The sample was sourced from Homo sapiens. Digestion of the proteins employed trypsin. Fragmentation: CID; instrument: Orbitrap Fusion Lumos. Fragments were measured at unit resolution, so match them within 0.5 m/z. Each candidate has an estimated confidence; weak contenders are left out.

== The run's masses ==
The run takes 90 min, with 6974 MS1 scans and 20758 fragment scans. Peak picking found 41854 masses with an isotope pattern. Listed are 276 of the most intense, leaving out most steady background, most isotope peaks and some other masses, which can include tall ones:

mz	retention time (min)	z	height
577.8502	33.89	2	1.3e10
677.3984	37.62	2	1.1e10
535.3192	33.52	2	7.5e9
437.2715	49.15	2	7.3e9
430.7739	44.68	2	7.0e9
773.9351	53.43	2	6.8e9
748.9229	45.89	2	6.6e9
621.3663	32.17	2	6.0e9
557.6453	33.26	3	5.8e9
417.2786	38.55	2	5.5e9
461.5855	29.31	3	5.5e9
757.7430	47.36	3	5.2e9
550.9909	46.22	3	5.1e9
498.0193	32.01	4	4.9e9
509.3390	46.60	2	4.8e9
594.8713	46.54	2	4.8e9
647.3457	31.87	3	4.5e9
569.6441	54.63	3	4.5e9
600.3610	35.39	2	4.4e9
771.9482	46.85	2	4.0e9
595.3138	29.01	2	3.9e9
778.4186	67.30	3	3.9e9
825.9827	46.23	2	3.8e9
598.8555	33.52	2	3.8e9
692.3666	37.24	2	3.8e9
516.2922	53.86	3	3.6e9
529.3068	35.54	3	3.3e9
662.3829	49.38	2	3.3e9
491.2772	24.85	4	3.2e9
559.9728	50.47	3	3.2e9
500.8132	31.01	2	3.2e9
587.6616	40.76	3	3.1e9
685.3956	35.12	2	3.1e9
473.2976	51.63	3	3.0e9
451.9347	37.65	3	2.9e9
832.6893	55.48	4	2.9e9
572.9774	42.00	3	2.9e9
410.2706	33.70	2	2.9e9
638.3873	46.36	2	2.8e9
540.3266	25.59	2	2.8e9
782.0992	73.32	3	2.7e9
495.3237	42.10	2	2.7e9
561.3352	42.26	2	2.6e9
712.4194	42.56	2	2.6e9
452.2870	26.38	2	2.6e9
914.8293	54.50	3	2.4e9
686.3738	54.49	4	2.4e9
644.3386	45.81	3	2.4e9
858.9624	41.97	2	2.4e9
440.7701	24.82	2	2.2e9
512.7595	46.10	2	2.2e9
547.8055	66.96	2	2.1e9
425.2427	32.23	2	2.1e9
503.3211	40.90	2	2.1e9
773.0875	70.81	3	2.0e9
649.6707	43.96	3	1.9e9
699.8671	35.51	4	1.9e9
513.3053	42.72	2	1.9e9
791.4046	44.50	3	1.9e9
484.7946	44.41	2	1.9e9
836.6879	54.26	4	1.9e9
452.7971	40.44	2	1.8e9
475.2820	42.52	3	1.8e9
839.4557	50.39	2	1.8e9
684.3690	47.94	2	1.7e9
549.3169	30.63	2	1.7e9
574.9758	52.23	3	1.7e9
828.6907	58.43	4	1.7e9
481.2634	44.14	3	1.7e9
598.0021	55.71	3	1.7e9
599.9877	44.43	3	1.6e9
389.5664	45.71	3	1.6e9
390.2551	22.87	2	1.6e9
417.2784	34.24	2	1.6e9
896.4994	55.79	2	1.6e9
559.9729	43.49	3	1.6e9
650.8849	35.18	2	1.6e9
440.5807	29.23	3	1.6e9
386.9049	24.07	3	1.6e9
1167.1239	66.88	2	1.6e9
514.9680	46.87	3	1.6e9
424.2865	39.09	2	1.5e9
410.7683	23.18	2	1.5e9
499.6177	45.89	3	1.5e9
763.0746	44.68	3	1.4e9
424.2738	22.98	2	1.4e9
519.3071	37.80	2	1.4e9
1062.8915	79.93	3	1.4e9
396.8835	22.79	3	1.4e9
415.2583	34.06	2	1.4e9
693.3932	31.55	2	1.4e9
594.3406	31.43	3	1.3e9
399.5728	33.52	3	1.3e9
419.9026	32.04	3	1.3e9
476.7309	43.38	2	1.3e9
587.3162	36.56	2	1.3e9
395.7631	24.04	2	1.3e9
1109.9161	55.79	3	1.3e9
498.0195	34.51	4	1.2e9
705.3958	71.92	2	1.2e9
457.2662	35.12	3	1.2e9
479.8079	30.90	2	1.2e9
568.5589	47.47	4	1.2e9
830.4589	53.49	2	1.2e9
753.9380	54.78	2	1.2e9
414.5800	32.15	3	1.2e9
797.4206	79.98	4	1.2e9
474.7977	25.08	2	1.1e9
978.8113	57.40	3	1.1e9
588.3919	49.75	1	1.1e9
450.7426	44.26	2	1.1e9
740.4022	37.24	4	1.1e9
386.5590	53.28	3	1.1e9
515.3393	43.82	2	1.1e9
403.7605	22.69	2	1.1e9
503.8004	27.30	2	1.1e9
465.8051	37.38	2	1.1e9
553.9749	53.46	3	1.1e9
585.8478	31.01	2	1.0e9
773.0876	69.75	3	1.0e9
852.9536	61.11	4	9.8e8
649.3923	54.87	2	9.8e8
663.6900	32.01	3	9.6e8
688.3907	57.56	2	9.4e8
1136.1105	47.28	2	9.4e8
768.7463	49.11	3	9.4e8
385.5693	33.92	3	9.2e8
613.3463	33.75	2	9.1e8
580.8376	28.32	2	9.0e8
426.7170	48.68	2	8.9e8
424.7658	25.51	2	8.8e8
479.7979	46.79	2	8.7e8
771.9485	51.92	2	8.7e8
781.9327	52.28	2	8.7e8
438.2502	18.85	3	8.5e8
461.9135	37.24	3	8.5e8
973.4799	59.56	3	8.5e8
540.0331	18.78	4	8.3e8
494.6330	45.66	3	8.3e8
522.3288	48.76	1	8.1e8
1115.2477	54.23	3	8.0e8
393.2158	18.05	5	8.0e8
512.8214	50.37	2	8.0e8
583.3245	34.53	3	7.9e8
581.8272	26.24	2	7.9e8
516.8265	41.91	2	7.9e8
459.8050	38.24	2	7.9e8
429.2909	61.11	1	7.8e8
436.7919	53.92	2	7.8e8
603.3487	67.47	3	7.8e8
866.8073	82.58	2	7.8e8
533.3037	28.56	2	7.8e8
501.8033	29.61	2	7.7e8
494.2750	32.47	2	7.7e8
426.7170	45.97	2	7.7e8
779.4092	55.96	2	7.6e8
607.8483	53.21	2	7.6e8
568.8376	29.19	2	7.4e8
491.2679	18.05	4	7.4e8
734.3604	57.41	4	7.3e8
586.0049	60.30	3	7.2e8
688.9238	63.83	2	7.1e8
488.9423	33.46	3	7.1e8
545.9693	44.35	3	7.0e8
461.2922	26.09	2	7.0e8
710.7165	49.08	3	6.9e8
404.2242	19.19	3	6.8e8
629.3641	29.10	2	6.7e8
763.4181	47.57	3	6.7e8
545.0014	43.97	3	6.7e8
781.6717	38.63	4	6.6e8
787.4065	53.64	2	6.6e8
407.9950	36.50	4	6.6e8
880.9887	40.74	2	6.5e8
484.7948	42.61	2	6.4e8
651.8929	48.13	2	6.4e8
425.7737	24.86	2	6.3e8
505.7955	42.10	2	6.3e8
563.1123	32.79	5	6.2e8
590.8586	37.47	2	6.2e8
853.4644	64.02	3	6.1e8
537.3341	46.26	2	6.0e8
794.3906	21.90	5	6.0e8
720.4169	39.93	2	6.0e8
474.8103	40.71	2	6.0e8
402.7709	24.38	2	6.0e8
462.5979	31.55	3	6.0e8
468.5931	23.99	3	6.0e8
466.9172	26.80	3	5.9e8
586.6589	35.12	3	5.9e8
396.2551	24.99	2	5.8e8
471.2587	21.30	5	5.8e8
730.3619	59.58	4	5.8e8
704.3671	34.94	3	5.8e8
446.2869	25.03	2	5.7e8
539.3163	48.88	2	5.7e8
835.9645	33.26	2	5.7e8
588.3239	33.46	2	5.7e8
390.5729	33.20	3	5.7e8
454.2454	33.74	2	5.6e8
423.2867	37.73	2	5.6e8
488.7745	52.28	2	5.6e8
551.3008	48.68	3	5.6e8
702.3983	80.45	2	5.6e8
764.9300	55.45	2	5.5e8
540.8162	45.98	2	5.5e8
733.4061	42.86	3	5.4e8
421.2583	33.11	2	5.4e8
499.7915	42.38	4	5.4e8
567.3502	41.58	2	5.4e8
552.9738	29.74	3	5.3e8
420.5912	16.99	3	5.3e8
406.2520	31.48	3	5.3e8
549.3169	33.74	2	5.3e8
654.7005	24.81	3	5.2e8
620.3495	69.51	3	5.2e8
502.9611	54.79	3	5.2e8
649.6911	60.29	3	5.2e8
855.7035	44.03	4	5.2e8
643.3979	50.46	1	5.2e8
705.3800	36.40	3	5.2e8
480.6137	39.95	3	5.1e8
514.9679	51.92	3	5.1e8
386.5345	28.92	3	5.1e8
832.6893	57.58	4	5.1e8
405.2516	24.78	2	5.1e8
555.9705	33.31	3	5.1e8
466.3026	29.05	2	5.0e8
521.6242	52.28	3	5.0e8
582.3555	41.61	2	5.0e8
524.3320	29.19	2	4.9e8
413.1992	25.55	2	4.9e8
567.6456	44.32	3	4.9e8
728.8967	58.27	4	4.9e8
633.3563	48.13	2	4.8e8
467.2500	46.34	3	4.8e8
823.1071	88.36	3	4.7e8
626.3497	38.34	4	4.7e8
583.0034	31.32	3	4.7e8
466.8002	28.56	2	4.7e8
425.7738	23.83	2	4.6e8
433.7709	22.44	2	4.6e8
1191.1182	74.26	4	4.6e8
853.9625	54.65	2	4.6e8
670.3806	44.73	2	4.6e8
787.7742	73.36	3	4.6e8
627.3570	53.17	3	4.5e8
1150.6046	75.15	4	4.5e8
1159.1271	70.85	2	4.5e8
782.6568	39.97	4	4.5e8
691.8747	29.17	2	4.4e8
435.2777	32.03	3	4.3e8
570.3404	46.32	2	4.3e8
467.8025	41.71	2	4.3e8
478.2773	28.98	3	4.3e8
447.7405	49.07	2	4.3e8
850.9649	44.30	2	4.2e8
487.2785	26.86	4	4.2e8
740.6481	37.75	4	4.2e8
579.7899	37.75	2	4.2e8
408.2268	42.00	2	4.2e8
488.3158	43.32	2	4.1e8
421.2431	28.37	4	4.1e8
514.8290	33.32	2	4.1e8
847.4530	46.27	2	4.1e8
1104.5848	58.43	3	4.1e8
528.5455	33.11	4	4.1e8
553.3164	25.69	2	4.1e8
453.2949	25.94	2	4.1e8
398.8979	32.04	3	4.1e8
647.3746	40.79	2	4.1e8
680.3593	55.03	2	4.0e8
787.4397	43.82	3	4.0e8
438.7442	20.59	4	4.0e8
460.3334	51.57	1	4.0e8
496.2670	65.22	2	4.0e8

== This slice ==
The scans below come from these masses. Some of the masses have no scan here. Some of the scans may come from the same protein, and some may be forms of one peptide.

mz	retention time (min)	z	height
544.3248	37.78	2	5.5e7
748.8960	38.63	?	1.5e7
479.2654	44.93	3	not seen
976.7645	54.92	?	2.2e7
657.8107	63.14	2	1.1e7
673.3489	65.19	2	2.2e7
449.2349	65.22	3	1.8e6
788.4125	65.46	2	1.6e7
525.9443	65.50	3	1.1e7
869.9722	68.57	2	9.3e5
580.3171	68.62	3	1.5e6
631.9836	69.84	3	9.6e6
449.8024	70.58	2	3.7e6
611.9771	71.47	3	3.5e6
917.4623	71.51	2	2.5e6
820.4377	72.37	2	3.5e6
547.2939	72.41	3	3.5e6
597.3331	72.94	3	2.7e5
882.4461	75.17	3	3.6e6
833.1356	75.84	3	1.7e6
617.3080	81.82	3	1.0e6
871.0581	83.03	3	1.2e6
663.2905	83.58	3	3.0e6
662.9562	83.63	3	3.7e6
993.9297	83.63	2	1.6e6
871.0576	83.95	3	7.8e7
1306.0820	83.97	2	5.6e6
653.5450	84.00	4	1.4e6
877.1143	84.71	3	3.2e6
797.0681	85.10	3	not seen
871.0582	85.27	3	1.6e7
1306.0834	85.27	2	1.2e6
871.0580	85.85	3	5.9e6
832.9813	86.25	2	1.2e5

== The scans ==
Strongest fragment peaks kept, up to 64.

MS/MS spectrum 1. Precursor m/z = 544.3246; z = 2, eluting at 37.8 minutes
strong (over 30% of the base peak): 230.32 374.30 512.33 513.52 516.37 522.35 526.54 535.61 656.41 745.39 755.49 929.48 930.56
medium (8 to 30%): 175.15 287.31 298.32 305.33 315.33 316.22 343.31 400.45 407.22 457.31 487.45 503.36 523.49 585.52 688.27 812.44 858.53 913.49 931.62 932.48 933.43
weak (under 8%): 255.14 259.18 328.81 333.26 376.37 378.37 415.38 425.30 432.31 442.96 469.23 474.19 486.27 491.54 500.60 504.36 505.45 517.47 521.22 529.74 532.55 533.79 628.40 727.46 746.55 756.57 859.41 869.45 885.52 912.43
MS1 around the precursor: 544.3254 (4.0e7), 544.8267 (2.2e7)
Likeliest peptide: (+229.16)-LGGQAVGTR [99%]
Protein: Laminin subunit alpha-5 (LAMA5, O15230)
Identified fragments:
m/z 175.15: y1 +R
m/z 333.26: y3 +GT
m/z 432.31: y4 +V
m/z 503.36: y5 +A
m/z 688.27: y7 +GQ
m/z 745.39: y8 +G
m/z 343.31: b1 +(+229.16)-L
m/z 400.45: b2 +G
m/z 457.31: b3 +G
m/z 585.52: b4 +Q
m/z 656.41: b5 +A
m/z 755.49: b6 +V
m/z 812.44: b7 +G
m/z 913.49: b8 +T
m/z 259.18: y2-NH3
m/z 486.27: y5-NH3
m/z 315.33: a1
m/z 628.40: a5
m/z 885.52: a8
m/z 535.61: p-H2O++
m/z 746.55: y8 13C
m/z 756.57: b6 13C

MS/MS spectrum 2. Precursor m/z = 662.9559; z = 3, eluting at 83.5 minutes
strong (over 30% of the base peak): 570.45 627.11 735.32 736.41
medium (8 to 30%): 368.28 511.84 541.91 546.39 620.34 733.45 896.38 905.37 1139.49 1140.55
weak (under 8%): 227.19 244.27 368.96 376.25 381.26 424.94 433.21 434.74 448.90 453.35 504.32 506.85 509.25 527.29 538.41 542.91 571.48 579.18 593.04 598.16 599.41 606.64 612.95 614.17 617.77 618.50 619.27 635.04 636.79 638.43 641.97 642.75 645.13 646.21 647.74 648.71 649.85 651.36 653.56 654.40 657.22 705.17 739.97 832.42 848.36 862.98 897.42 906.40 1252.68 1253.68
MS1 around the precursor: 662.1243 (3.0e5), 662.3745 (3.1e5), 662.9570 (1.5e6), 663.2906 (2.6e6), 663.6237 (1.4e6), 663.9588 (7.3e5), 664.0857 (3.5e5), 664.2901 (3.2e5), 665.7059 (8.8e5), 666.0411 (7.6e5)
Likeliest peptide: (+229.16)-EC(+45.99)APGYWGLPEQGC(+45.99)R [99%]
Protein: Laminin subunit alpha-5 (LAMA5, O15230)
Identified fragments:
m/z 381.26: y3 +GC(+45.99)R
m/z 509.25: y4 +Q
m/z 735.32: y6 +PE
m/z 368.28: y6++
m/z 848.36: y7 +L
m/z 424.94: y7++
m/z 905.37: y8 +G
m/z 453.35: y8++
m/z 546.39: y9++ +W
m/z 579.18: b3 +(+229.16)-EC(+45.99)A
m/z 733.45: b5 +PG
m/z 896.38: b6 +Y
m/z 541.91: b7++ +W
m/z 1139.49: b8 +G
m/z 570.45: b8++
m/z 1252.68: b9 +L
m/z 627.11: b9++
m/z 620.34: y5-H2O
m/z 617.77: b9-H2O++
m/z 736.41: y6 13C
m/z 897.42: b6 13C
m/z 906.40: y8 13C

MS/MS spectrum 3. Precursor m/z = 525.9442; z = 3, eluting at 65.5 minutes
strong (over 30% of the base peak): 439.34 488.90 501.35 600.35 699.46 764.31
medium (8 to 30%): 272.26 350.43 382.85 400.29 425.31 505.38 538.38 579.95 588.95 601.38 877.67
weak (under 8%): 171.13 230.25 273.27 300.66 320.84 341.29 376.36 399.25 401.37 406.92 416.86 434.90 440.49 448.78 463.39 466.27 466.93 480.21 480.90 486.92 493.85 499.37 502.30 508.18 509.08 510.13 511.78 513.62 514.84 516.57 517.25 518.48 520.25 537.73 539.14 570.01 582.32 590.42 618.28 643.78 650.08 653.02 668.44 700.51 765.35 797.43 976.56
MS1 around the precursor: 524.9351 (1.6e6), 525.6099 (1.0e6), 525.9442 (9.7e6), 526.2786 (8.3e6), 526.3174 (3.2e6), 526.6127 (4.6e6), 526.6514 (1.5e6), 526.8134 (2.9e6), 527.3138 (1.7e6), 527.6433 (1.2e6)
Likeliest peptide: (+229.16)-AAEC(+45.99)NIVVTQPR [99%]
Protein: ATP-dependent RNA helicase A (DHX9, Q08211)
Identified fragments:
m/z 272.26: y2 +PR
m/z 400.29: y3 +Q
m/z 600.35: y5 +VT
m/z 300.66: y5++
m/z 699.46: y6 +V
m/z 350.43: y6++
m/z 406.92: y7++ +I
m/z 764.31: b5
m/z 382.85: b5++
m/z 439.34: b6++ +I
m/z 976.56: b7 +V
m/z 488.90: b7++
m/z 588.95: b9++ +VT
m/z 653.02: b10++ +Q
m/z 341.29: y6-H2O++
m/z 579.95: b9-H2O++
m/z 501.35: y4 or b3
m/z 538.38: y9++ or b8++
m/z 401.37: y3 13C
m/z 601.38: y5 13C
m/z 700.51: y6 13C
m/z 765.35: b5 13C

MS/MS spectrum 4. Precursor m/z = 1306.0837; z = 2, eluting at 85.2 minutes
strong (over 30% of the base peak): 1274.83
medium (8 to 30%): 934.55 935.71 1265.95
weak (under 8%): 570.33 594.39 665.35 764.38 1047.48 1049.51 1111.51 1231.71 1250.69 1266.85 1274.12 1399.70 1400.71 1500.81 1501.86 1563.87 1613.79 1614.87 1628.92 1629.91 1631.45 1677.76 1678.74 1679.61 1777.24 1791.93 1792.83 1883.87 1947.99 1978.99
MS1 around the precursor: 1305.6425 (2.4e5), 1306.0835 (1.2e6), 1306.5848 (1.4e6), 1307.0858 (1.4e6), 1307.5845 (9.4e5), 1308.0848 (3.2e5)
Likeliest peptide: (+229.16)-AGM(+15.99)EWYQTC(+45.99)SNN(+0.98)GLVAGFQSR [90%]
Protein: Dermatopontin (DPT, Q07507)
Identified fragments:
m/z 594.39: y5
m/z 665.35: y6 +A
m/z 934.55: y9 +GLV
m/z 1677.76: b12
m/z 935.71: y9 13C

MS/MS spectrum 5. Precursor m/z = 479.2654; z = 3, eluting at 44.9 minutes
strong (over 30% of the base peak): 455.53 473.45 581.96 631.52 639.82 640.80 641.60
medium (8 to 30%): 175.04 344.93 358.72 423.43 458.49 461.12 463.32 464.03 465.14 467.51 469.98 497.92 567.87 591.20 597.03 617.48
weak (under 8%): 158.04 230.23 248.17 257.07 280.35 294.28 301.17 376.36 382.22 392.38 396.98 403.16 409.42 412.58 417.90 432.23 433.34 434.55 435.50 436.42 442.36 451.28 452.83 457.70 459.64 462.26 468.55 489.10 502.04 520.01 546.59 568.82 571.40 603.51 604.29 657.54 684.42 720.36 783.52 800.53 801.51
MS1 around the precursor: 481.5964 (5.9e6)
Likeliest peptide: (+229.16)-K(+229.16)EEC(+45.99)PAVR [99%]
Protein: Protein disulfide-isomerase (P4HB, P07237)
Identified fragments:
m/z 175.04: y1 +R
m/z 344.93: y3 +AV
m/z 442.36: y4 +P
m/z 591.20: y5 +C(+45.99)
m/z 720.36: y6 +E
m/z 358.72: b2++ +(+229.16)-K(+229.16)E
m/z 423.43: b3++ +E
m/z 497.92: b4++ +C(+45.99)
m/z 581.96: b6++ +PA
m/z 631.52: b7++ +V
m/z 473.45: p-H2O+++

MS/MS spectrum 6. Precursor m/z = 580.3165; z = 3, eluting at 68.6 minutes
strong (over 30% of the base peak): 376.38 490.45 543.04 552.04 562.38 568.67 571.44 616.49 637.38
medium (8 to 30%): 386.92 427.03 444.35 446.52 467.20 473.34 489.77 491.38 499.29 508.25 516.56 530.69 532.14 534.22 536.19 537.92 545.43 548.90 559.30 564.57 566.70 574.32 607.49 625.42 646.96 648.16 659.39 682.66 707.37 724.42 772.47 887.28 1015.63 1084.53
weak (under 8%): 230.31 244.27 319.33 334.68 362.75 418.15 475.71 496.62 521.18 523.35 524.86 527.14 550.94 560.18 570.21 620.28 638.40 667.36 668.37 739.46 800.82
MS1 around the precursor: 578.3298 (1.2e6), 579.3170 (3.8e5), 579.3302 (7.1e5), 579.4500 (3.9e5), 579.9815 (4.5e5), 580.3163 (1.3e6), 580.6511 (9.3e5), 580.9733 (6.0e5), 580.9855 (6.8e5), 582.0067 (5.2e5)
Likeliest peptide: (+229.16)-NLSDIDQSFNK(+229.16) [99%]
Protein: Serine-protein kinase ATM (ATM, Q13315)
Identified fragments:
m/z 376.38: y1 +K(+229.16)
m/z 490.45: y2 +N
m/z 637.38: y3 +F
m/z 319.33: y3++
m/z 724.42: y4 +S
m/z 362.75: y4++
m/z 427.03: y5++ +Q
m/z 659.39: b4
m/z 772.47: b5 +I
m/z 386.92: b5++
m/z 444.35: b6++ +D
m/z 1015.63: b7 +Q
m/z 508.25: b7++
m/z 552.04: b8++ +S
m/z 625.42: b9++ +F
m/z 682.66: b10++ +N
m/z 473.34: y2-NH3
m/z 707.37: y4-NH3
m/z 499.29: b7-H2O++
m/z 1084.53: b8-H2O
m/z 543.04: b8-H2O++
m/z 616.49: b9-H2O++
m/z 574.32: p-H2O+++
m/z 491.38: y2 13C
m/z 638.40: y3 13C

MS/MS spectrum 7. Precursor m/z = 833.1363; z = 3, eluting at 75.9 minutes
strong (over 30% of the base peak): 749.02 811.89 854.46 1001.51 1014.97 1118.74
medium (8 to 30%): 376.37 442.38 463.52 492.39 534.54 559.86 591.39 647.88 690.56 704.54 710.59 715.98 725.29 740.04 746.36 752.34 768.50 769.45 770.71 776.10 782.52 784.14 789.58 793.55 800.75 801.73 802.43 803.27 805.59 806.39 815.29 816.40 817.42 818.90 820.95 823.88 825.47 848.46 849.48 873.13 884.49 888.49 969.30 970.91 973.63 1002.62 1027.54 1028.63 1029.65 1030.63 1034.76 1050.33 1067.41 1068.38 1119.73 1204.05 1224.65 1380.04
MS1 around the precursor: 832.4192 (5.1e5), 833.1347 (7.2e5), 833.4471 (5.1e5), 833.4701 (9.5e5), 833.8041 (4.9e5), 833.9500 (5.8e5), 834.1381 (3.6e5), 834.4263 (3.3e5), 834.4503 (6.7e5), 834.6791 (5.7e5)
Likeliest peptide: (+229.16)-TGALSTGALPPLAPEGDSVASK(+229.16) [90%]
Protein: Latent-transforming growth factor beta-binding protein 3 (LTBP3, Q9NS15)
Identified fragments:
m/z 376.37: y1 +K(+229.16)
m/z 463.52: y2 +S
m/z 534.54: y3 +A
m/z 1118.74: y9
m/z 559.86: y9++
m/z 749.02: y13++
m/z 805.59: y14++ +L
m/z 817.42: b7
m/z 888.49: b8 +A
m/z 1001.51: b9 +L
m/z 1380.04: b13
m/z 690.56: b13++
m/z 973.63: b19-H2O++ or a9
m/z 1002.62: b9 13C
m/z 1119.73: y9 13C

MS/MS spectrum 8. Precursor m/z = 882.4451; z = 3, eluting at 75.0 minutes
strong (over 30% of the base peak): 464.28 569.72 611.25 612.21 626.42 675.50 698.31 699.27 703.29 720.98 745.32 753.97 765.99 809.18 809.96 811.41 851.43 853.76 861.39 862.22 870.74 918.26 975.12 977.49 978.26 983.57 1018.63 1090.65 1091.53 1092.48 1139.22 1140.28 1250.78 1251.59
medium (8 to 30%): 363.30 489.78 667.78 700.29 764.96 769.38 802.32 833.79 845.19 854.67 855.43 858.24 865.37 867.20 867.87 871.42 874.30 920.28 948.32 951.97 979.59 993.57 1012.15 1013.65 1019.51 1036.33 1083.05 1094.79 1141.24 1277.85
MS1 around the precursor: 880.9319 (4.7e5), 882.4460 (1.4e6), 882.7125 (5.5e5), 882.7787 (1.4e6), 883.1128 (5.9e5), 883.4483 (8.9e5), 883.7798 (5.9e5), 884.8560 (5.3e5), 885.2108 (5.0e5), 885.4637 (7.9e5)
Likeliest peptide: (+229.16)-M(+15.99)TVSTLVLGEGATEAEISM(+15.99)TSTR [90%]
Protein: Protein AMBP (AMBP, P02760)
Identified fragments:
m/z 363.30: y3 +STR
m/z 464.28: y4 +T
m/z 611.25: y5 +M(+15.99)
m/z 698.31: y6 +S
m/z 811.41: y7 +I
m/z 977.49: b7
m/z 1090.65: b8 +L
m/z 667.78: b11++ +GEG
m/z 703.29: b12++ +A
m/z 853.76: b15++ +TEA
m/z 918.26: b16++ +E
m/z 1091.53: b19++ +ISM(+15.99)
m/z 769.38: y15-H2O++
m/z 699.27: y6 13C

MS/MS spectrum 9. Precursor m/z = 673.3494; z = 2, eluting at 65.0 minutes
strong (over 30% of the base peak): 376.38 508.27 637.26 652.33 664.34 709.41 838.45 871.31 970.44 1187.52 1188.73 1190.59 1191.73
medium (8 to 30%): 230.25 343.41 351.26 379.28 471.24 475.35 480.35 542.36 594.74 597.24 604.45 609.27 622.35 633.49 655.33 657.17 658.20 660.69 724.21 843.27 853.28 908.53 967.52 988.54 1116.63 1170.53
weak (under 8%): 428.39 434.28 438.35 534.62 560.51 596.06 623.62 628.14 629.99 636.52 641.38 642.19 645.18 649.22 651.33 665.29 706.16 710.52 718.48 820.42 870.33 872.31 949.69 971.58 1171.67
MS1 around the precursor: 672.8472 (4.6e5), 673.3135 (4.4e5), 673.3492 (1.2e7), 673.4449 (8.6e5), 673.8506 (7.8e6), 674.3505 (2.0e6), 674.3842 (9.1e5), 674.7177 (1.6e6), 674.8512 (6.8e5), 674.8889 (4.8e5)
Likeliest peptide: (+229.16)-C(+45.99)EESFVK(+229.16) [99%]
Protein: Complement decay-accelerating factor (CD55, P08174) (or a close relative)
Identified fragments:
m/z 376.38: y1 +K(+229.16)
m/z 475.35: y2 +V
m/z 622.35: y3 +F
m/z 709.41: y4 +S
m/z 838.45: y5 +E
m/z 967.52: y6 +E
m/z 379.28: b1 +(+229.16)-C(+45.99)
m/z 508.27: b2 +E
m/z 637.26: b3 +E
m/z 724.21: b4 +S
m/z 871.31: b5 +F
m/z 970.44: b6 +V
m/z 604.45: y3-H2O
m/z 820.42: y5-H2O
m/z 706.16: b4-H2O
m/z 853.28: b5-H2O
m/z 351.26: a1
m/z 480.35: a2
m/z 609.27: a3
m/z 664.34: p-H2O++
m/z 710.52: y4 13C
m/z 872.31: b5 13C
m/z 971.58: b6 13C

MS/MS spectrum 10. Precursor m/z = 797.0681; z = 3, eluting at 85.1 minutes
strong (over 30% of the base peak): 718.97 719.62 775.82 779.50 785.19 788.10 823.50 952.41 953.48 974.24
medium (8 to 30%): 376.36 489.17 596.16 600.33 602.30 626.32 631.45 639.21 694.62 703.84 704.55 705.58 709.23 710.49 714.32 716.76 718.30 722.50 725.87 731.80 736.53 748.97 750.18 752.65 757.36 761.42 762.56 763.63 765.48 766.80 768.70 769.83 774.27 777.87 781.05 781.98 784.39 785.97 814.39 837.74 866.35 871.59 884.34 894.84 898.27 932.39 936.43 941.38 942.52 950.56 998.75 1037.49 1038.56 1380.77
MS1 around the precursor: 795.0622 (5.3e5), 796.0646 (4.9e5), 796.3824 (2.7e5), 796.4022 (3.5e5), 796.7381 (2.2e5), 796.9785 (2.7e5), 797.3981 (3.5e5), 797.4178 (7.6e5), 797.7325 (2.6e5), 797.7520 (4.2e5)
Likeliest peptide: (+229.16)-EIYC(+45.99)PAPPQIDNGIIQGER selected as M+1 [35%]
Protein: Complement decay-accelerating factor (CD55, P08174), if the peptide is right
Identified fragments:
m/z 489.17: y4
m/z 602.30: y5 +I
m/z 718.97: y13++
m/z 784.39: b4
m/z 952.41: b6 +PA
m/z 694.62: b10++
m/z 837.74: b13++ +DNG
m/z 953.48: b6 13C

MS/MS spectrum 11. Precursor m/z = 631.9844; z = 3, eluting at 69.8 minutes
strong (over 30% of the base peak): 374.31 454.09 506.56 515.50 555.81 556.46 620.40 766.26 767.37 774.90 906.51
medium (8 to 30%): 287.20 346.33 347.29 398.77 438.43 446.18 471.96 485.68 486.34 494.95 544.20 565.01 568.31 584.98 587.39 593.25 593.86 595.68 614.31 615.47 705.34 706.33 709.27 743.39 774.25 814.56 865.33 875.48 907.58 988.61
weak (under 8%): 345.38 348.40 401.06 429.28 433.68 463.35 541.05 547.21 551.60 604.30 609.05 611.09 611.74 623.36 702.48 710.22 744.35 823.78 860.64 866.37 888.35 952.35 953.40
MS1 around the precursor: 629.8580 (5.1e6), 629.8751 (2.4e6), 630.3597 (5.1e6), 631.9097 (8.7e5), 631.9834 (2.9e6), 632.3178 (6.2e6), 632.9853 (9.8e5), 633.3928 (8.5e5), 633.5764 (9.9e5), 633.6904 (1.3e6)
Likeliest peptide: (+229.16)-EILGTAQSVGC(+45.99)NVDGR [99%]
Protein: Large ribosomal subunit protein uL11 (RPL12, P30050)
Identified fragments:
m/z 347.29: y3 +DGR
m/z 446.18: y4 +V
m/z 709.27: y6 +C(+45.99)N
m/z 766.26: y7 +G
m/z 865.33: y8 +V
m/z 952.35: y9 +S
m/z 541.05: y10++ +Q
m/z 743.39: b5
m/z 814.56: b6 +A
m/z 515.50: b8++ +QS
m/z 565.01: b9++ +V
m/z 593.25: b10++ +G
m/z 774.25: b13++ +C(+45.99)NV
m/z 860.64: b15++ +DG
m/z 429.28: y4-NH3
m/z 506.56: b8-H2O++
m/z 555.81: b9-H2O++
m/z 710.22: y6 13C
m/z 767.37: y7 13C
m/z 866.37: y8 13C

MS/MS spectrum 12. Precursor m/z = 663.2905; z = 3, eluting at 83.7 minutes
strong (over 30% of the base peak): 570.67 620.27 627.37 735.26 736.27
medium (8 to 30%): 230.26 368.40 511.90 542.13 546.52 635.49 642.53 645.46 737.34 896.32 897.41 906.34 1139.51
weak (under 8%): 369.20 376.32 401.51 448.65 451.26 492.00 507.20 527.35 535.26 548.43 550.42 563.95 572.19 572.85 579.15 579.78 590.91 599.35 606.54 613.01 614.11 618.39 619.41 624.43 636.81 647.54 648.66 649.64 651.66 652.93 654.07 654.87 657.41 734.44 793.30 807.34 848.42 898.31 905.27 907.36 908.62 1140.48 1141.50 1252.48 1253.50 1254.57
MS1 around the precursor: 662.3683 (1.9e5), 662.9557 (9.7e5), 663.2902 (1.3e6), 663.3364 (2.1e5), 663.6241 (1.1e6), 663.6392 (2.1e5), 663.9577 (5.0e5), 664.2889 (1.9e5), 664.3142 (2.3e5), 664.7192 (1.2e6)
Likeliest peptide: (+229.16)-EC(+45.99)APGYWGLPEQGC(+45.99)R selected as M+1 [85%]
Protein: Laminin subunit alpha-5 (LAMA5, O15230)
Identified fragments:
m/z 735.26: y6
m/z 368.40: y6++
m/z 848.42: y7 +L
m/z 905.27: y8 +G
m/z 546.52: y9++ +W
m/z 579.15: b3 +(+229.16)-EC(+45.99)A
m/z 896.32: b6 +PGY
m/z 542.13: b7++ +W
m/z 1139.51: b8 +G
m/z 570.67: b8++
m/z 1252.48: b9 +L
m/z 620.27: y5-H2O
m/z 736.27: y6 13C
m/z 1140.48: b8 13C
m/z 1253.50: b9 13C

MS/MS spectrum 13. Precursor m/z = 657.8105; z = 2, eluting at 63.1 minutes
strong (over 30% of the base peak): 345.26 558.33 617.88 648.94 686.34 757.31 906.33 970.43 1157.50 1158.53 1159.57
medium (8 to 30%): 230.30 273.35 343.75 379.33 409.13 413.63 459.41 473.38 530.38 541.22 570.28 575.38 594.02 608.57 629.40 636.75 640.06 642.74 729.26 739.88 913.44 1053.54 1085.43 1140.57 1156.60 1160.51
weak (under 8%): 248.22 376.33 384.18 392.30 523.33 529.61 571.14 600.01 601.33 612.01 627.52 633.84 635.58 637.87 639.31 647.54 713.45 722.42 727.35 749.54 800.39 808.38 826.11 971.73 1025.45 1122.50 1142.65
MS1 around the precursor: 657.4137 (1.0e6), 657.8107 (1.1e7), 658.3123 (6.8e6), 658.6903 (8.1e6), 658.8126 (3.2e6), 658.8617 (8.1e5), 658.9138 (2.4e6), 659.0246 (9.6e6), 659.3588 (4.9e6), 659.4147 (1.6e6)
Likeliest peptide: (+229.16)-DGGVQAC(+45.99)FSR [99%]
Protein: Guanine nucleotide-binding protein G(i) subunit alpha-3 (GNAI3, P08754)
Identified fragments:
m/z 409.13: y3 +FSR
m/z 629.40: y5 +AC(+45.99)
m/z 757.31: y6 +Q
m/z 379.33: y6++
m/z 913.44: y8 +GV
m/z 970.43: y9 +G
m/z 345.26: b1 +(+229.16)-D
m/z 459.41: b3 +GG
m/z 686.34: b5 +VQ
m/z 906.33: b7 +AC(+45.99)
m/z 1053.54: b8 +F
m/z 1140.57: b9 +S
m/z 392.30: y3-NH3
m/z 541.22: y4-NH3
m/z 384.18: b2-H2O
m/z 1122.50: b9-H2O
m/z 530.38: a4
m/z 1025.45: a8
m/z 558.33: y4 or b4
m/z 648.94: p-H2O++

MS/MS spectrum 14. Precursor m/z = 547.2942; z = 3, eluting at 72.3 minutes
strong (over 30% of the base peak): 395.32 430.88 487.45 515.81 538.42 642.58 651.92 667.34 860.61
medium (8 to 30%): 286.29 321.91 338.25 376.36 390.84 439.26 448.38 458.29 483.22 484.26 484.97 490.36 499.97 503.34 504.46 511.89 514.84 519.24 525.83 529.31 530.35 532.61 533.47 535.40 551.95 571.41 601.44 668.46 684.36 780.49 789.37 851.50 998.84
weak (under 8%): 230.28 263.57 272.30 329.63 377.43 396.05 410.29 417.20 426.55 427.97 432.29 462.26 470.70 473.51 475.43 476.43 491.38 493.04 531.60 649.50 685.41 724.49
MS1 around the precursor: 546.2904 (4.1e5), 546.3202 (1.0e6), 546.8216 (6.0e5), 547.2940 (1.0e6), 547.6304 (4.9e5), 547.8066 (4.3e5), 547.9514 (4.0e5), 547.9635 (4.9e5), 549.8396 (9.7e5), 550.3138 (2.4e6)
Likeliest peptide: (+229.16)-NNIAM(+15.99)ALEVTYR [99%]
Protein: ATP synthase peripheral stalk subunit b, mitochondrial (ATP5PB, P24539)
Identified fragments:
m/z 338.25: y2 +YR
m/z 439.26: y3 +T
m/z 538.42: y4 +V
m/z 667.34: y5 +E
m/z 780.49: y6 +L
m/z 390.84: y6++
m/z 851.50: y7 +A
m/z 426.55: y7++
m/z 499.97: y8++ +M(+15.99)
m/z 535.40: y9++ +A
m/z 458.29: b2 +(+229.16)-NN
m/z 571.41: b3 +I
m/z 642.58: b4 +A
m/z 321.91: b4++
m/z 789.37: b5 +M(+15.99)
m/z 395.32: b5++
m/z 860.61: b6 +A
m/z 430.88: b6++
m/z 487.45: b7++ +L
m/z 551.95: b8++ +E
m/z 601.44: b9++ +V
m/z 651.92: b10++ +T
m/z 724.49: b11-H2O++
m/z 668.46: y5 13C

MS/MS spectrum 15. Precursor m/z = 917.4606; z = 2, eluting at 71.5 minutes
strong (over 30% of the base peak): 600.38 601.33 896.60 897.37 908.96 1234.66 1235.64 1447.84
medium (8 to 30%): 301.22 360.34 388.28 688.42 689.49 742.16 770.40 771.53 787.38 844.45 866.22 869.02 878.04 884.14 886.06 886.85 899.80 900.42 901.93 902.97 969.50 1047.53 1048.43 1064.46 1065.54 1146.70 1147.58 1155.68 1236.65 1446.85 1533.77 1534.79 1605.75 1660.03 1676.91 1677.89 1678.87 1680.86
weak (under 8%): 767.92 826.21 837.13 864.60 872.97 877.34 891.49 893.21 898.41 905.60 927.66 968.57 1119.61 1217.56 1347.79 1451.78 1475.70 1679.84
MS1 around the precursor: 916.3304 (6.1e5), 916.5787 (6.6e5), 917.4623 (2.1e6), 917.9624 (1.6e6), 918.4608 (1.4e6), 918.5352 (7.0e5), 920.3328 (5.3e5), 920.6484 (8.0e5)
Likeliest peptide: (+229.16)-ASPDGLC(+45.99)QVSLQQGR [99%]
Protein: Laminin subunit alpha-5 (LAMA5, O15230)
Identified fragments:
m/z 688.42: y6
m/z 787.38: y7 +V
m/z 1064.46: y9 +C(+45.99)Q
m/z 1234.66: y11 +GL
m/z 1446.85: y13 +PD
m/z 1533.77: y14 +S
m/z 301.22: b1 +(+229.16)-A
m/z 388.28: b2 +S
m/z 600.38: b4 +PD
m/z 770.40: b6 +GL
m/z 1047.53: b8 +C(+45.99)Q
m/z 1146.70: b9 +V
m/z 1217.56: y11-NH3
m/z 891.49: a7
m/z 360.34: y3 or a2
m/z 689.49: y6 13C
m/z 771.53: b6 13C
m/z 1065.54: y9 13C
m/z 1147.58: b9 13C

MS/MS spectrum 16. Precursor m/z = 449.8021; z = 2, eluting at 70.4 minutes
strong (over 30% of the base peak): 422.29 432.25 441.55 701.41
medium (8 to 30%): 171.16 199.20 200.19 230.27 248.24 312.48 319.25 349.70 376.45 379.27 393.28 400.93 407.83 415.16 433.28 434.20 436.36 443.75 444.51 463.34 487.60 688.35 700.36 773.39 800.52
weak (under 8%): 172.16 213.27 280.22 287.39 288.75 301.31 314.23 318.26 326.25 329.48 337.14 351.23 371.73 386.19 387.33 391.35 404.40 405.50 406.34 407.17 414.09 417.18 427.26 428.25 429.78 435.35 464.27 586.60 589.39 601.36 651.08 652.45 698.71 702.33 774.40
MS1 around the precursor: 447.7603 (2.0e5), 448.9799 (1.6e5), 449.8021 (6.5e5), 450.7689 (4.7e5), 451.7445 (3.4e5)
Likeliest peptide: unassigned

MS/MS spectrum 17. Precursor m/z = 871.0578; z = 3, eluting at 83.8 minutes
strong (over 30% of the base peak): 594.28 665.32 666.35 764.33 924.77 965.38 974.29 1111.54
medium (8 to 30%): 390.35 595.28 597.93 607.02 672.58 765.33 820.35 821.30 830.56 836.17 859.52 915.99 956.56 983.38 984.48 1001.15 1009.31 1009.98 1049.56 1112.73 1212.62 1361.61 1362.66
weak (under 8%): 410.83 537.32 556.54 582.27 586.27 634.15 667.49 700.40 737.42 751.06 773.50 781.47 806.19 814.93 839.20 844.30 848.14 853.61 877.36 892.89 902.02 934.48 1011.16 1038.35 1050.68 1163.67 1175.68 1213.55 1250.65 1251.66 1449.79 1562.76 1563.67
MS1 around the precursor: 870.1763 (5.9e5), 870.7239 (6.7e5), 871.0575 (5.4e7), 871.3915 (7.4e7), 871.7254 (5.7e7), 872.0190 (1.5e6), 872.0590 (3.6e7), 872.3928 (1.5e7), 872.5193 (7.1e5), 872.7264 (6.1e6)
Same neutral mass as scan 4, in a different charge state. Shared peaks include scan 4's y5, y6 and y9.
Likeliest peptide: (+229.16)-AGM(+15.99)EWYQTC(+45.99)SNN(+0.98)GLVAGFQSR [95%]
Protein: Dermatopontin (DPT, Q07507)
Identified fragments:
m/z 390.35: y3 +QSR
m/z 537.32: y4 +F
m/z 594.28: y5 +G
m/z 665.32: y6 +A
m/z 764.33: y7 +V
m/z 877.36: y8 +L
m/z 934.48: y9 +G
m/z 1049.56: y10 +N(+0.98)
m/z 1163.67: y11 +N
m/z 582.27: y11++
m/z 1250.65: y12 +S
m/z 700.40: y13++ +C(+45.99)
m/z 751.06: y14++ +T
m/z 814.93: y15++ +Q
m/z 634.15: b4
m/z 820.35: b5 +W
m/z 983.38: b6 +Y
m/z 1212.62: b8 +QT
m/z 607.02: b8++
m/z 1361.61: b9 +C(+45.99)
m/z 1562.76: b11 +SN
m/z 924.77: b14++ +N(+0.98)GL
m/z 974.29: b15++ +V
m/z 1009.31: b16++ +A
m/z 1175.68: b19++ +GFQ
m/z 830.56: b12-H2O++
m/z 859.52: y8-H2O or b13-NH3++
m/z 965.38: b6-H2O or b15-H2O++
m/z 1111.54: b7 or b18++
m/z 595.28: y5 13C
m/z 666.35: y6 13C
m/z 765.33: y7 13C
m/z 821.30: b5 13C
m/z 984.48: b6 13C
m/z 1050.68: y10 13C
m/z 1213.55: b8 13C
m/z 1251.66: y12 13C
m/z 1563.67: b11 13C

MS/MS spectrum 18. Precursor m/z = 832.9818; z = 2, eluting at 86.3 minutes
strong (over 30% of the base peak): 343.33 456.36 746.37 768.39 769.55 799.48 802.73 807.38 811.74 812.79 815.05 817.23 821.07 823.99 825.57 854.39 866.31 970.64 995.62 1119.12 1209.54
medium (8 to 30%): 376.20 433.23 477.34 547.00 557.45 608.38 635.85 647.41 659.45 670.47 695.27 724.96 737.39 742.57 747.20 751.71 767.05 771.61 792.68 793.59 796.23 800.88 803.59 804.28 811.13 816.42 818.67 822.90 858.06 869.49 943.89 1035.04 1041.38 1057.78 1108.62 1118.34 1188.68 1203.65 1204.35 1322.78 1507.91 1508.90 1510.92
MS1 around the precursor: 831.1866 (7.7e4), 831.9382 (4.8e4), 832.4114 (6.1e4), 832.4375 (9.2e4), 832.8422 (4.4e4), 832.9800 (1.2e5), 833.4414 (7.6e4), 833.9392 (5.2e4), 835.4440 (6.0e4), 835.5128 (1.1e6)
Likeliest peptide: (+229.16)-LITLEEEMTK(+229.16) [99%]
Protein: Protein disulfide-isomerase (P4HB, P07237)
Identified fragments:
m/z 376.20: y1 +K(+229.16)
m/z 477.34: y2 +T
m/z 608.38: y3 +M
m/z 737.39: y4 +E
m/z 866.31: y5 +E
m/z 995.62: y6 +E
m/z 1108.62: y7 +L
m/z 1209.54: y8 +T
m/z 1322.78: y9 +I
m/z 343.33: b1 +(+229.16)-L
m/z 456.36: b2 +I
m/z 557.45: b3 +T
m/z 670.47: b4 +L
m/z 799.48: b5 +E
m/z 1057.78: b7 +EE
m/z 1188.68: b8 +M
m/z 771.61: a5
m/z 823.99: p-H2O++

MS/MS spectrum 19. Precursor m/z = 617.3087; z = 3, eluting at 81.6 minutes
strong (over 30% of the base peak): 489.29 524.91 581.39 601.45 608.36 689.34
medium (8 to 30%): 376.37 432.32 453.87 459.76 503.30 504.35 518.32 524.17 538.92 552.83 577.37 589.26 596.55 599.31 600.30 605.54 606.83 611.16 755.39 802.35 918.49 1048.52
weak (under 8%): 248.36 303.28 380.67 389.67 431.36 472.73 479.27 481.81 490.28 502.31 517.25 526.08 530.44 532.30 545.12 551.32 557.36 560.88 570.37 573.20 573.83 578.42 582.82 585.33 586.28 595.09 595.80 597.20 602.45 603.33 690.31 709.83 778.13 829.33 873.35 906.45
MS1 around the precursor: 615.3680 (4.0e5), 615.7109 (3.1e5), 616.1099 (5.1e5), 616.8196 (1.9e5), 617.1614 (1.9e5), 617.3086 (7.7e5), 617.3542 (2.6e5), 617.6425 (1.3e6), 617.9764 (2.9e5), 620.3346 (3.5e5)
Likeliest peptide: (+229.16)-QC(+45.99)ASLQAAIADAEQR [99%]
Protein: Keratin, type II cytoskeletal 6C (KRT6C, P48668) (or a close relative), a common contaminant
Identified fragments:
m/z 303.28: y2 +QR
m/z 432.32: y3 +E
m/z 503.30: y4 +A
m/z 689.34: y6 +AD
m/z 802.35: y7 +I
m/z 472.73: y9++ +AA
m/z 906.45: b6
m/z 453.87: b6++
m/z 489.29: b7++ +A
m/z 1048.52: b8 +A
m/z 524.91: b8++
m/z 581.39: b9++ +I
m/z 709.83: b12++ +ADA
m/z 479.27: a2
m/z 690.31: y6 13C

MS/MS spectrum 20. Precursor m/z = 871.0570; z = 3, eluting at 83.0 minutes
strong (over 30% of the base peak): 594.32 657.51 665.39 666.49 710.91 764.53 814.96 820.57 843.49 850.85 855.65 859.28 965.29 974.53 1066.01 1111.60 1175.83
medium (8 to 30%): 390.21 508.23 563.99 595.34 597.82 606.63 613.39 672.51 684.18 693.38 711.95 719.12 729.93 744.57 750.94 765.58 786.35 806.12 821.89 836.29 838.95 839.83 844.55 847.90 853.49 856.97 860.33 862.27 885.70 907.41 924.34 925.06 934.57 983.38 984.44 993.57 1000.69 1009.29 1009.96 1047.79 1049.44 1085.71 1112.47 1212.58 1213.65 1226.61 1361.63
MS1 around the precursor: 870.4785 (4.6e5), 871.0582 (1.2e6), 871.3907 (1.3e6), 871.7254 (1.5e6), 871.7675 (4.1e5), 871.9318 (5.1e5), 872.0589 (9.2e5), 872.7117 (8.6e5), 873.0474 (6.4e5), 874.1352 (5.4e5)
Same precursor as scan 17. The peaks in common include scan 17's y3, y5, y6, y7, y9, y10, y14++ and y15++.
Likeliest peptide: (+229.16)-AGM(+15.99)EWYQTC(+45.99)SNN(+0.98)GLVAGFQSR [90%]
Protein: Dermatopontin (DPT, Q07507)
Identified fragments:
m/z 390.21: y3 +QSR
m/z 594.32: y5 +GF
m/z 665.39: y6 +A
m/z 764.53: y7 +V
m/z 934.57: y9 +GL
m/z 1049.44: y10 +N(+0.98)
m/z 750.94: y14++
m/z 814.96: y15++ +Q
m/z 820.57: b5
m/z 983.38: b6 +Y
m/z 1212.58: b8 +QT
m/z 1361.63: b9 +C(+45.99)
m/z 924.34: b14++
m/z 1175.83: b19++
m/z 1000.69: b16-H2O++
m/z 1111.60: b7 or b18++
m/z 595.34: y5 13C
m/z 666.49: y6 13C
m/z 765.58: y7 13C

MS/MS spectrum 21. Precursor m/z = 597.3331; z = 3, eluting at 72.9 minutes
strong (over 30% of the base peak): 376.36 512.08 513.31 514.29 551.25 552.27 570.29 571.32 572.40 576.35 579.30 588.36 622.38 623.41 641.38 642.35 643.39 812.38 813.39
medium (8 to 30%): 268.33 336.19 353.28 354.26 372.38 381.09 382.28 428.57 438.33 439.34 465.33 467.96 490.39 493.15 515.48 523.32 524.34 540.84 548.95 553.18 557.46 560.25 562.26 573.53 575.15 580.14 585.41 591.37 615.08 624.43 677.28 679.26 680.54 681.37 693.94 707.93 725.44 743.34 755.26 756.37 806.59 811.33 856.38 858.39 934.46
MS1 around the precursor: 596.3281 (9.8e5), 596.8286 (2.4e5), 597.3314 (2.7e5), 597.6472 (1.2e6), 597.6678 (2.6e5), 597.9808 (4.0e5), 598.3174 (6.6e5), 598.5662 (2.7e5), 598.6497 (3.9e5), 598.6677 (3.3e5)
Likeliest peptide: (+229.16)-SIANQIQEDWK(+229.16) [99%]
Protein: Serine-protein kinase ATM (ATM, Q13315)
Identified fragments:
m/z 376.36: y1 +K(+229.16)
m/z 562.26: y2 +W
m/z 677.28: y3 +D
m/z 806.59: y4 +E
m/z 934.46: y5 +Q
m/z 467.96: y5++
m/z 524.34: y6++ +I
m/z 588.36: y7++ +Q
m/z 743.34: b5
m/z 372.38: b5++
m/z 856.38: b6 +I
m/z 557.46: b8++ +QE
m/z 615.08: b9++ +D
m/z 707.93: b10++ +W

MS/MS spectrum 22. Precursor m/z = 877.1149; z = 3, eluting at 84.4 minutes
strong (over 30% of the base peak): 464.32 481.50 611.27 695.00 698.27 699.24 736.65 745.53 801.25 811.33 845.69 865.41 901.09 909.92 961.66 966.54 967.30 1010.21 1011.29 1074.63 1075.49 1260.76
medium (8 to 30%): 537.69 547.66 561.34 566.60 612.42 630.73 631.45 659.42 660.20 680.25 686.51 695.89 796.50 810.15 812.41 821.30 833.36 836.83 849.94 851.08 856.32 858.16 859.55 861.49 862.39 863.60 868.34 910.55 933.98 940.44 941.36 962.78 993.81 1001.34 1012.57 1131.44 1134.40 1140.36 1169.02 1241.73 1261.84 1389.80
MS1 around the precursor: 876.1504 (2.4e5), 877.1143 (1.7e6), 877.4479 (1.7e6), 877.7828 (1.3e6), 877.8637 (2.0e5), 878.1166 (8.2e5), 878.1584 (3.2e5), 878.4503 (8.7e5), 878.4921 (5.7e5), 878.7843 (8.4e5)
Compared with scan 8, this peptide measures about 15.99 Da lighter. Recurring here: that scan's y4, y5, y6 and y7. Moved by the same mass, divided by the ion's charge: that scan's b7 to 961.66, b8 to 1074.63, b11++ to 659.42, b12++ to 695.00, b15++ to 845.69.
Likeliest peptide: (+229.16)-MTVSTLVLGEGATEAEISM(+15.99)TSTR [99%]
Protein: Protein AMBP (AMBP, P02760)
Identified fragments:
m/z 464.32: y4
m/z 611.27: y5 +M(+15.99)
m/z 698.27: y6 +S
m/z 811.33: y7 +I
m/z 940.44: y8 +E
m/z 1011.29: y9 +A
m/z 1140.36: y10 +E
m/z 1241.73: y11 +T
m/z 561.34: b3 +(+229.16)-MTV
m/z 862.39: b6 +STL
m/z 961.66: b7 +V
m/z 1074.63: b8 +L
m/z 1260.76: b10 +GE
m/z 659.42: b11++ +G
m/z 695.00: b12++ +A
m/z 745.53: b13++ +T
m/z 810.15: b14++ +E
m/z 845.69: b15++ +A
m/z 909.92: b16++ +E
m/z 966.54: b17++ +I
m/z 1010.21: b18++ +S
m/z 1134.40: b20++ +M(+15.99)T
m/z 680.25: y6-H2O
m/z 736.65: b13-H2O++
m/z 901.09: b16-H2O++
m/z 612.42: y5 13C
m/z 699.24: y6 13C
m/z 812.41: y7 13C
m/z 941.36: y8 13C
m/z 962.78: b7 13C
m/z 1075.49: b8 13C
m/z 1261.84: b10 13C

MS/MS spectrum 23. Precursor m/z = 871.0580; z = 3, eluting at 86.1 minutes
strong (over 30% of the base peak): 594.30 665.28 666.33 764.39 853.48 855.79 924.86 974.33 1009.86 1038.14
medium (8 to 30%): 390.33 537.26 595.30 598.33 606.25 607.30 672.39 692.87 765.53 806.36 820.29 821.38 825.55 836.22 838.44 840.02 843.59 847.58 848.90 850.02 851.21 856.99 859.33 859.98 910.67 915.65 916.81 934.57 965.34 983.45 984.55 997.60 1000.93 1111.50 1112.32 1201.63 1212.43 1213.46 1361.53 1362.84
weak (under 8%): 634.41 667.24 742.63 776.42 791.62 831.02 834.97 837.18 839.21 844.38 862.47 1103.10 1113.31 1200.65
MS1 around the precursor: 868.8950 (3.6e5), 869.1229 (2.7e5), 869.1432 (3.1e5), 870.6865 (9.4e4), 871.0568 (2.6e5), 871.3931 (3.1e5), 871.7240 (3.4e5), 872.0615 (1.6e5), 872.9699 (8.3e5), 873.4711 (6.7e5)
Same precursor as scan 17, but 2 min later. Shared peaks include that scan's b14++, b15++, y3, y4, y5, y6, y7 and y9.
Likeliest peptide: (+229.16)-AGM(+15.99)EWYQTC(+45.99)SNN(+0.98)GLVAGFQSR [75%]; (+229.16)-AGM(+15.99)EWYQTC(+45.99)SN(+0.98)NGLVAGFQSR [10%]; (+229.16)-AGM(+15.99)EWYQ(+0.98)TC(+45.99)SNNGLVAGFQSR [10%]
Protein: Dermatopontin (DPT, Q07507)
Identified fragments (best match):
m/z 390.33: y3 +QSR
m/z 537.26: y4 +F
m/z 594.30: y5 +G
m/z 665.28: y6 +A
m/z 764.39: y7 +V
m/z 934.57: y9 +GL
m/z 634.41: b4
m/z 820.29: b5 +W
m/z 983.45: b6 +Y
m/z 1111.50: b7 +Q
m/z 1212.43: b8 +T
m/z 1361.53: b9 +C(+45.99)
m/z 924.86: b14++
m/z 974.33: b15++ +V
m/z 1009.86: b16++ +A
m/z 1038.14: b17++ +G
m/z 595.30: y5 13C
m/z 666.33: y6 13C
m/z 765.53: y7 13C
m/z 821.38: b5 13C
m/z 984.55: b6 13C
m/z 1112.32: b7 13C

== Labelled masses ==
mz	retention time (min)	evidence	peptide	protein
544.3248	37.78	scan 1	(+229.16)-LGGQAVGTR	LAMA5
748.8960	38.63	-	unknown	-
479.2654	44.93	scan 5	(+229.16)-K(+229.16)EEC(+45.99)PAVR	P4HB
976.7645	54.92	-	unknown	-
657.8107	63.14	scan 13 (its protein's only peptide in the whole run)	(+229.16)-DGGVQAC(+45.99)FSR	GNAI3 (rests on one peptide)
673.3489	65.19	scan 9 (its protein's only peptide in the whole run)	(+229.16)-C(+45.99)EESFVK(+229.16)	CD55 (or a close relative) (rests on one peptide)
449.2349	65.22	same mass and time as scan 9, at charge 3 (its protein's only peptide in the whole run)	(+229.16)-C(+45.99)EESFVK(+229.16)	CD55 (or a close relative) (rests on one peptide)
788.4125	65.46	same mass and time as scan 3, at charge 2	(+229.16)-AAEC(+45.99)NIVVTQPR	DHX9
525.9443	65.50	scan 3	(+229.16)-AAEC(+45.99)NIVVTQPR	DHX9
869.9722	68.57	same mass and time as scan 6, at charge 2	(+229.16)-NLSDIDQSFNK(+229.16)	ATM
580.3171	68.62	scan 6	(+229.16)-NLSDIDQSFNK(+229.16)	ATM
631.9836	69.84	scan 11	(+229.16)-EILGTAQSVGC(+45.99)NVDGR	RPL12
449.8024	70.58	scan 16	unknown	-
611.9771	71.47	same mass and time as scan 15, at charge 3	(+229.16)-ASPDGLC(+45.99)QVSLQQGR	LAMA5
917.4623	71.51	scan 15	(+229.16)-ASPDGLC(+45.99)QVSLQQGR	LAMA5
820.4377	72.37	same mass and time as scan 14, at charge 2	(+229.16)-NNIAM(+15.99)ALEVTYR	ATP5PB
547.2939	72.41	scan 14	(+229.16)-NNIAM(+15.99)ALEVTYR	ATP5PB
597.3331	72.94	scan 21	(+229.16)-SIANQIQEDWK(+229.16)	ATM
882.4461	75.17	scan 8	(+229.16)-M(+15.99)TVSTLVLGEGATEAEISM(+15.99)TSTR	AMBP
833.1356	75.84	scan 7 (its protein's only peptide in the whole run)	(+229.16)-TGALSTGALPPLAPEGDSVASK(+229.16)	LTBP3 (rests on one peptide)
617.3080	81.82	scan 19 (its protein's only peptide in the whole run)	(+229.16)-QC(+45.99)ASLQAAIADAEQR	KRT6C (or a close relative), a contaminant (rests on one peptide)
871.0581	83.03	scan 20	(+229.16)-AGM(+15.99)EWYQTC(+45.99)SNN(+0.98)GLVAGFQSR	DPT
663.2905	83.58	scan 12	(+229.16)-EC(+45.99)APGYWGLPEQGC(+45.99)R selected as M+1	LAMA5
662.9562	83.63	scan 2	(+229.16)-EC(+45.99)APGYWGLPEQGC(+45.99)R	LAMA5
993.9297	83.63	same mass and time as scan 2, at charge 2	(+229.16)-EC(+45.99)APGYWGLPEQGC(+45.99)R	LAMA5
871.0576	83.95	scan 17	(+229.16)-AGM(+15.99)EWYQTC(+45.99)SNN(+0.98)GLVAGFQSR	DPT
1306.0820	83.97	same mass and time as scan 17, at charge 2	(+229.16)-AGM(+15.99)EWYQTC(+45.99)SNN(+0.98)GLVAGFQSR	DPT
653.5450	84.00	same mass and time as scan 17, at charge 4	(+229.16)-AGM(+15.99)EWYQTC(+45.99)SNN(+0.98)GLVAGFQSR	DPT
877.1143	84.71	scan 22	(+229.16)-MTVSTLVLGEGATEAEISM(+15.99)TSTR	AMBP
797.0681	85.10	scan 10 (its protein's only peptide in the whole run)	(+229.16)-EIYC(+45.99)PAPPQIDNGIIQGER selected as M+1 (only a guess)	CD55, if the peptide is right (rests on one peptide)
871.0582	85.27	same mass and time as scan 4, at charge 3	(+229.16)-AGM(+15.99)EWYQTC(+45.99)SNN(+0.98)GLVAGFQSR	DPT
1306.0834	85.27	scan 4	(+229.16)-AGM(+15.99)EWYQTC(+45.99)SNN(+0.98)GLVAGFQSR	DPT
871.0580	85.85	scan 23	(+229.16)-AGM(+15.99)EWYQTC(+45.99)SNN(+0.98)GLVAGFQSR (site uncertain)	DPT
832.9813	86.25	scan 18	(+229.16)-LITLEEEMTK(+229.16)	P4HB

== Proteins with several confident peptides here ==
- Scans 1, 2, 12 and 15: 3 peptides of Laminin subunit alpha-5 (LAMA5, O15230). These scans cover residues 2101-2115, 2250-2258 and 3166-3180 of its 3695 residues.
- Scans 5 and 18: 2 peptides of Protein disulfide-isomerase (P4HB, P07237). These scans cover residues 309-326 of its 508 residues.
- Scans 6 and 21: 2 peptides of Serine-protein kinase ATM (ATM, Q13315). These scans cover residues 1270-1280 and 2994-3004 of its 3056 residues.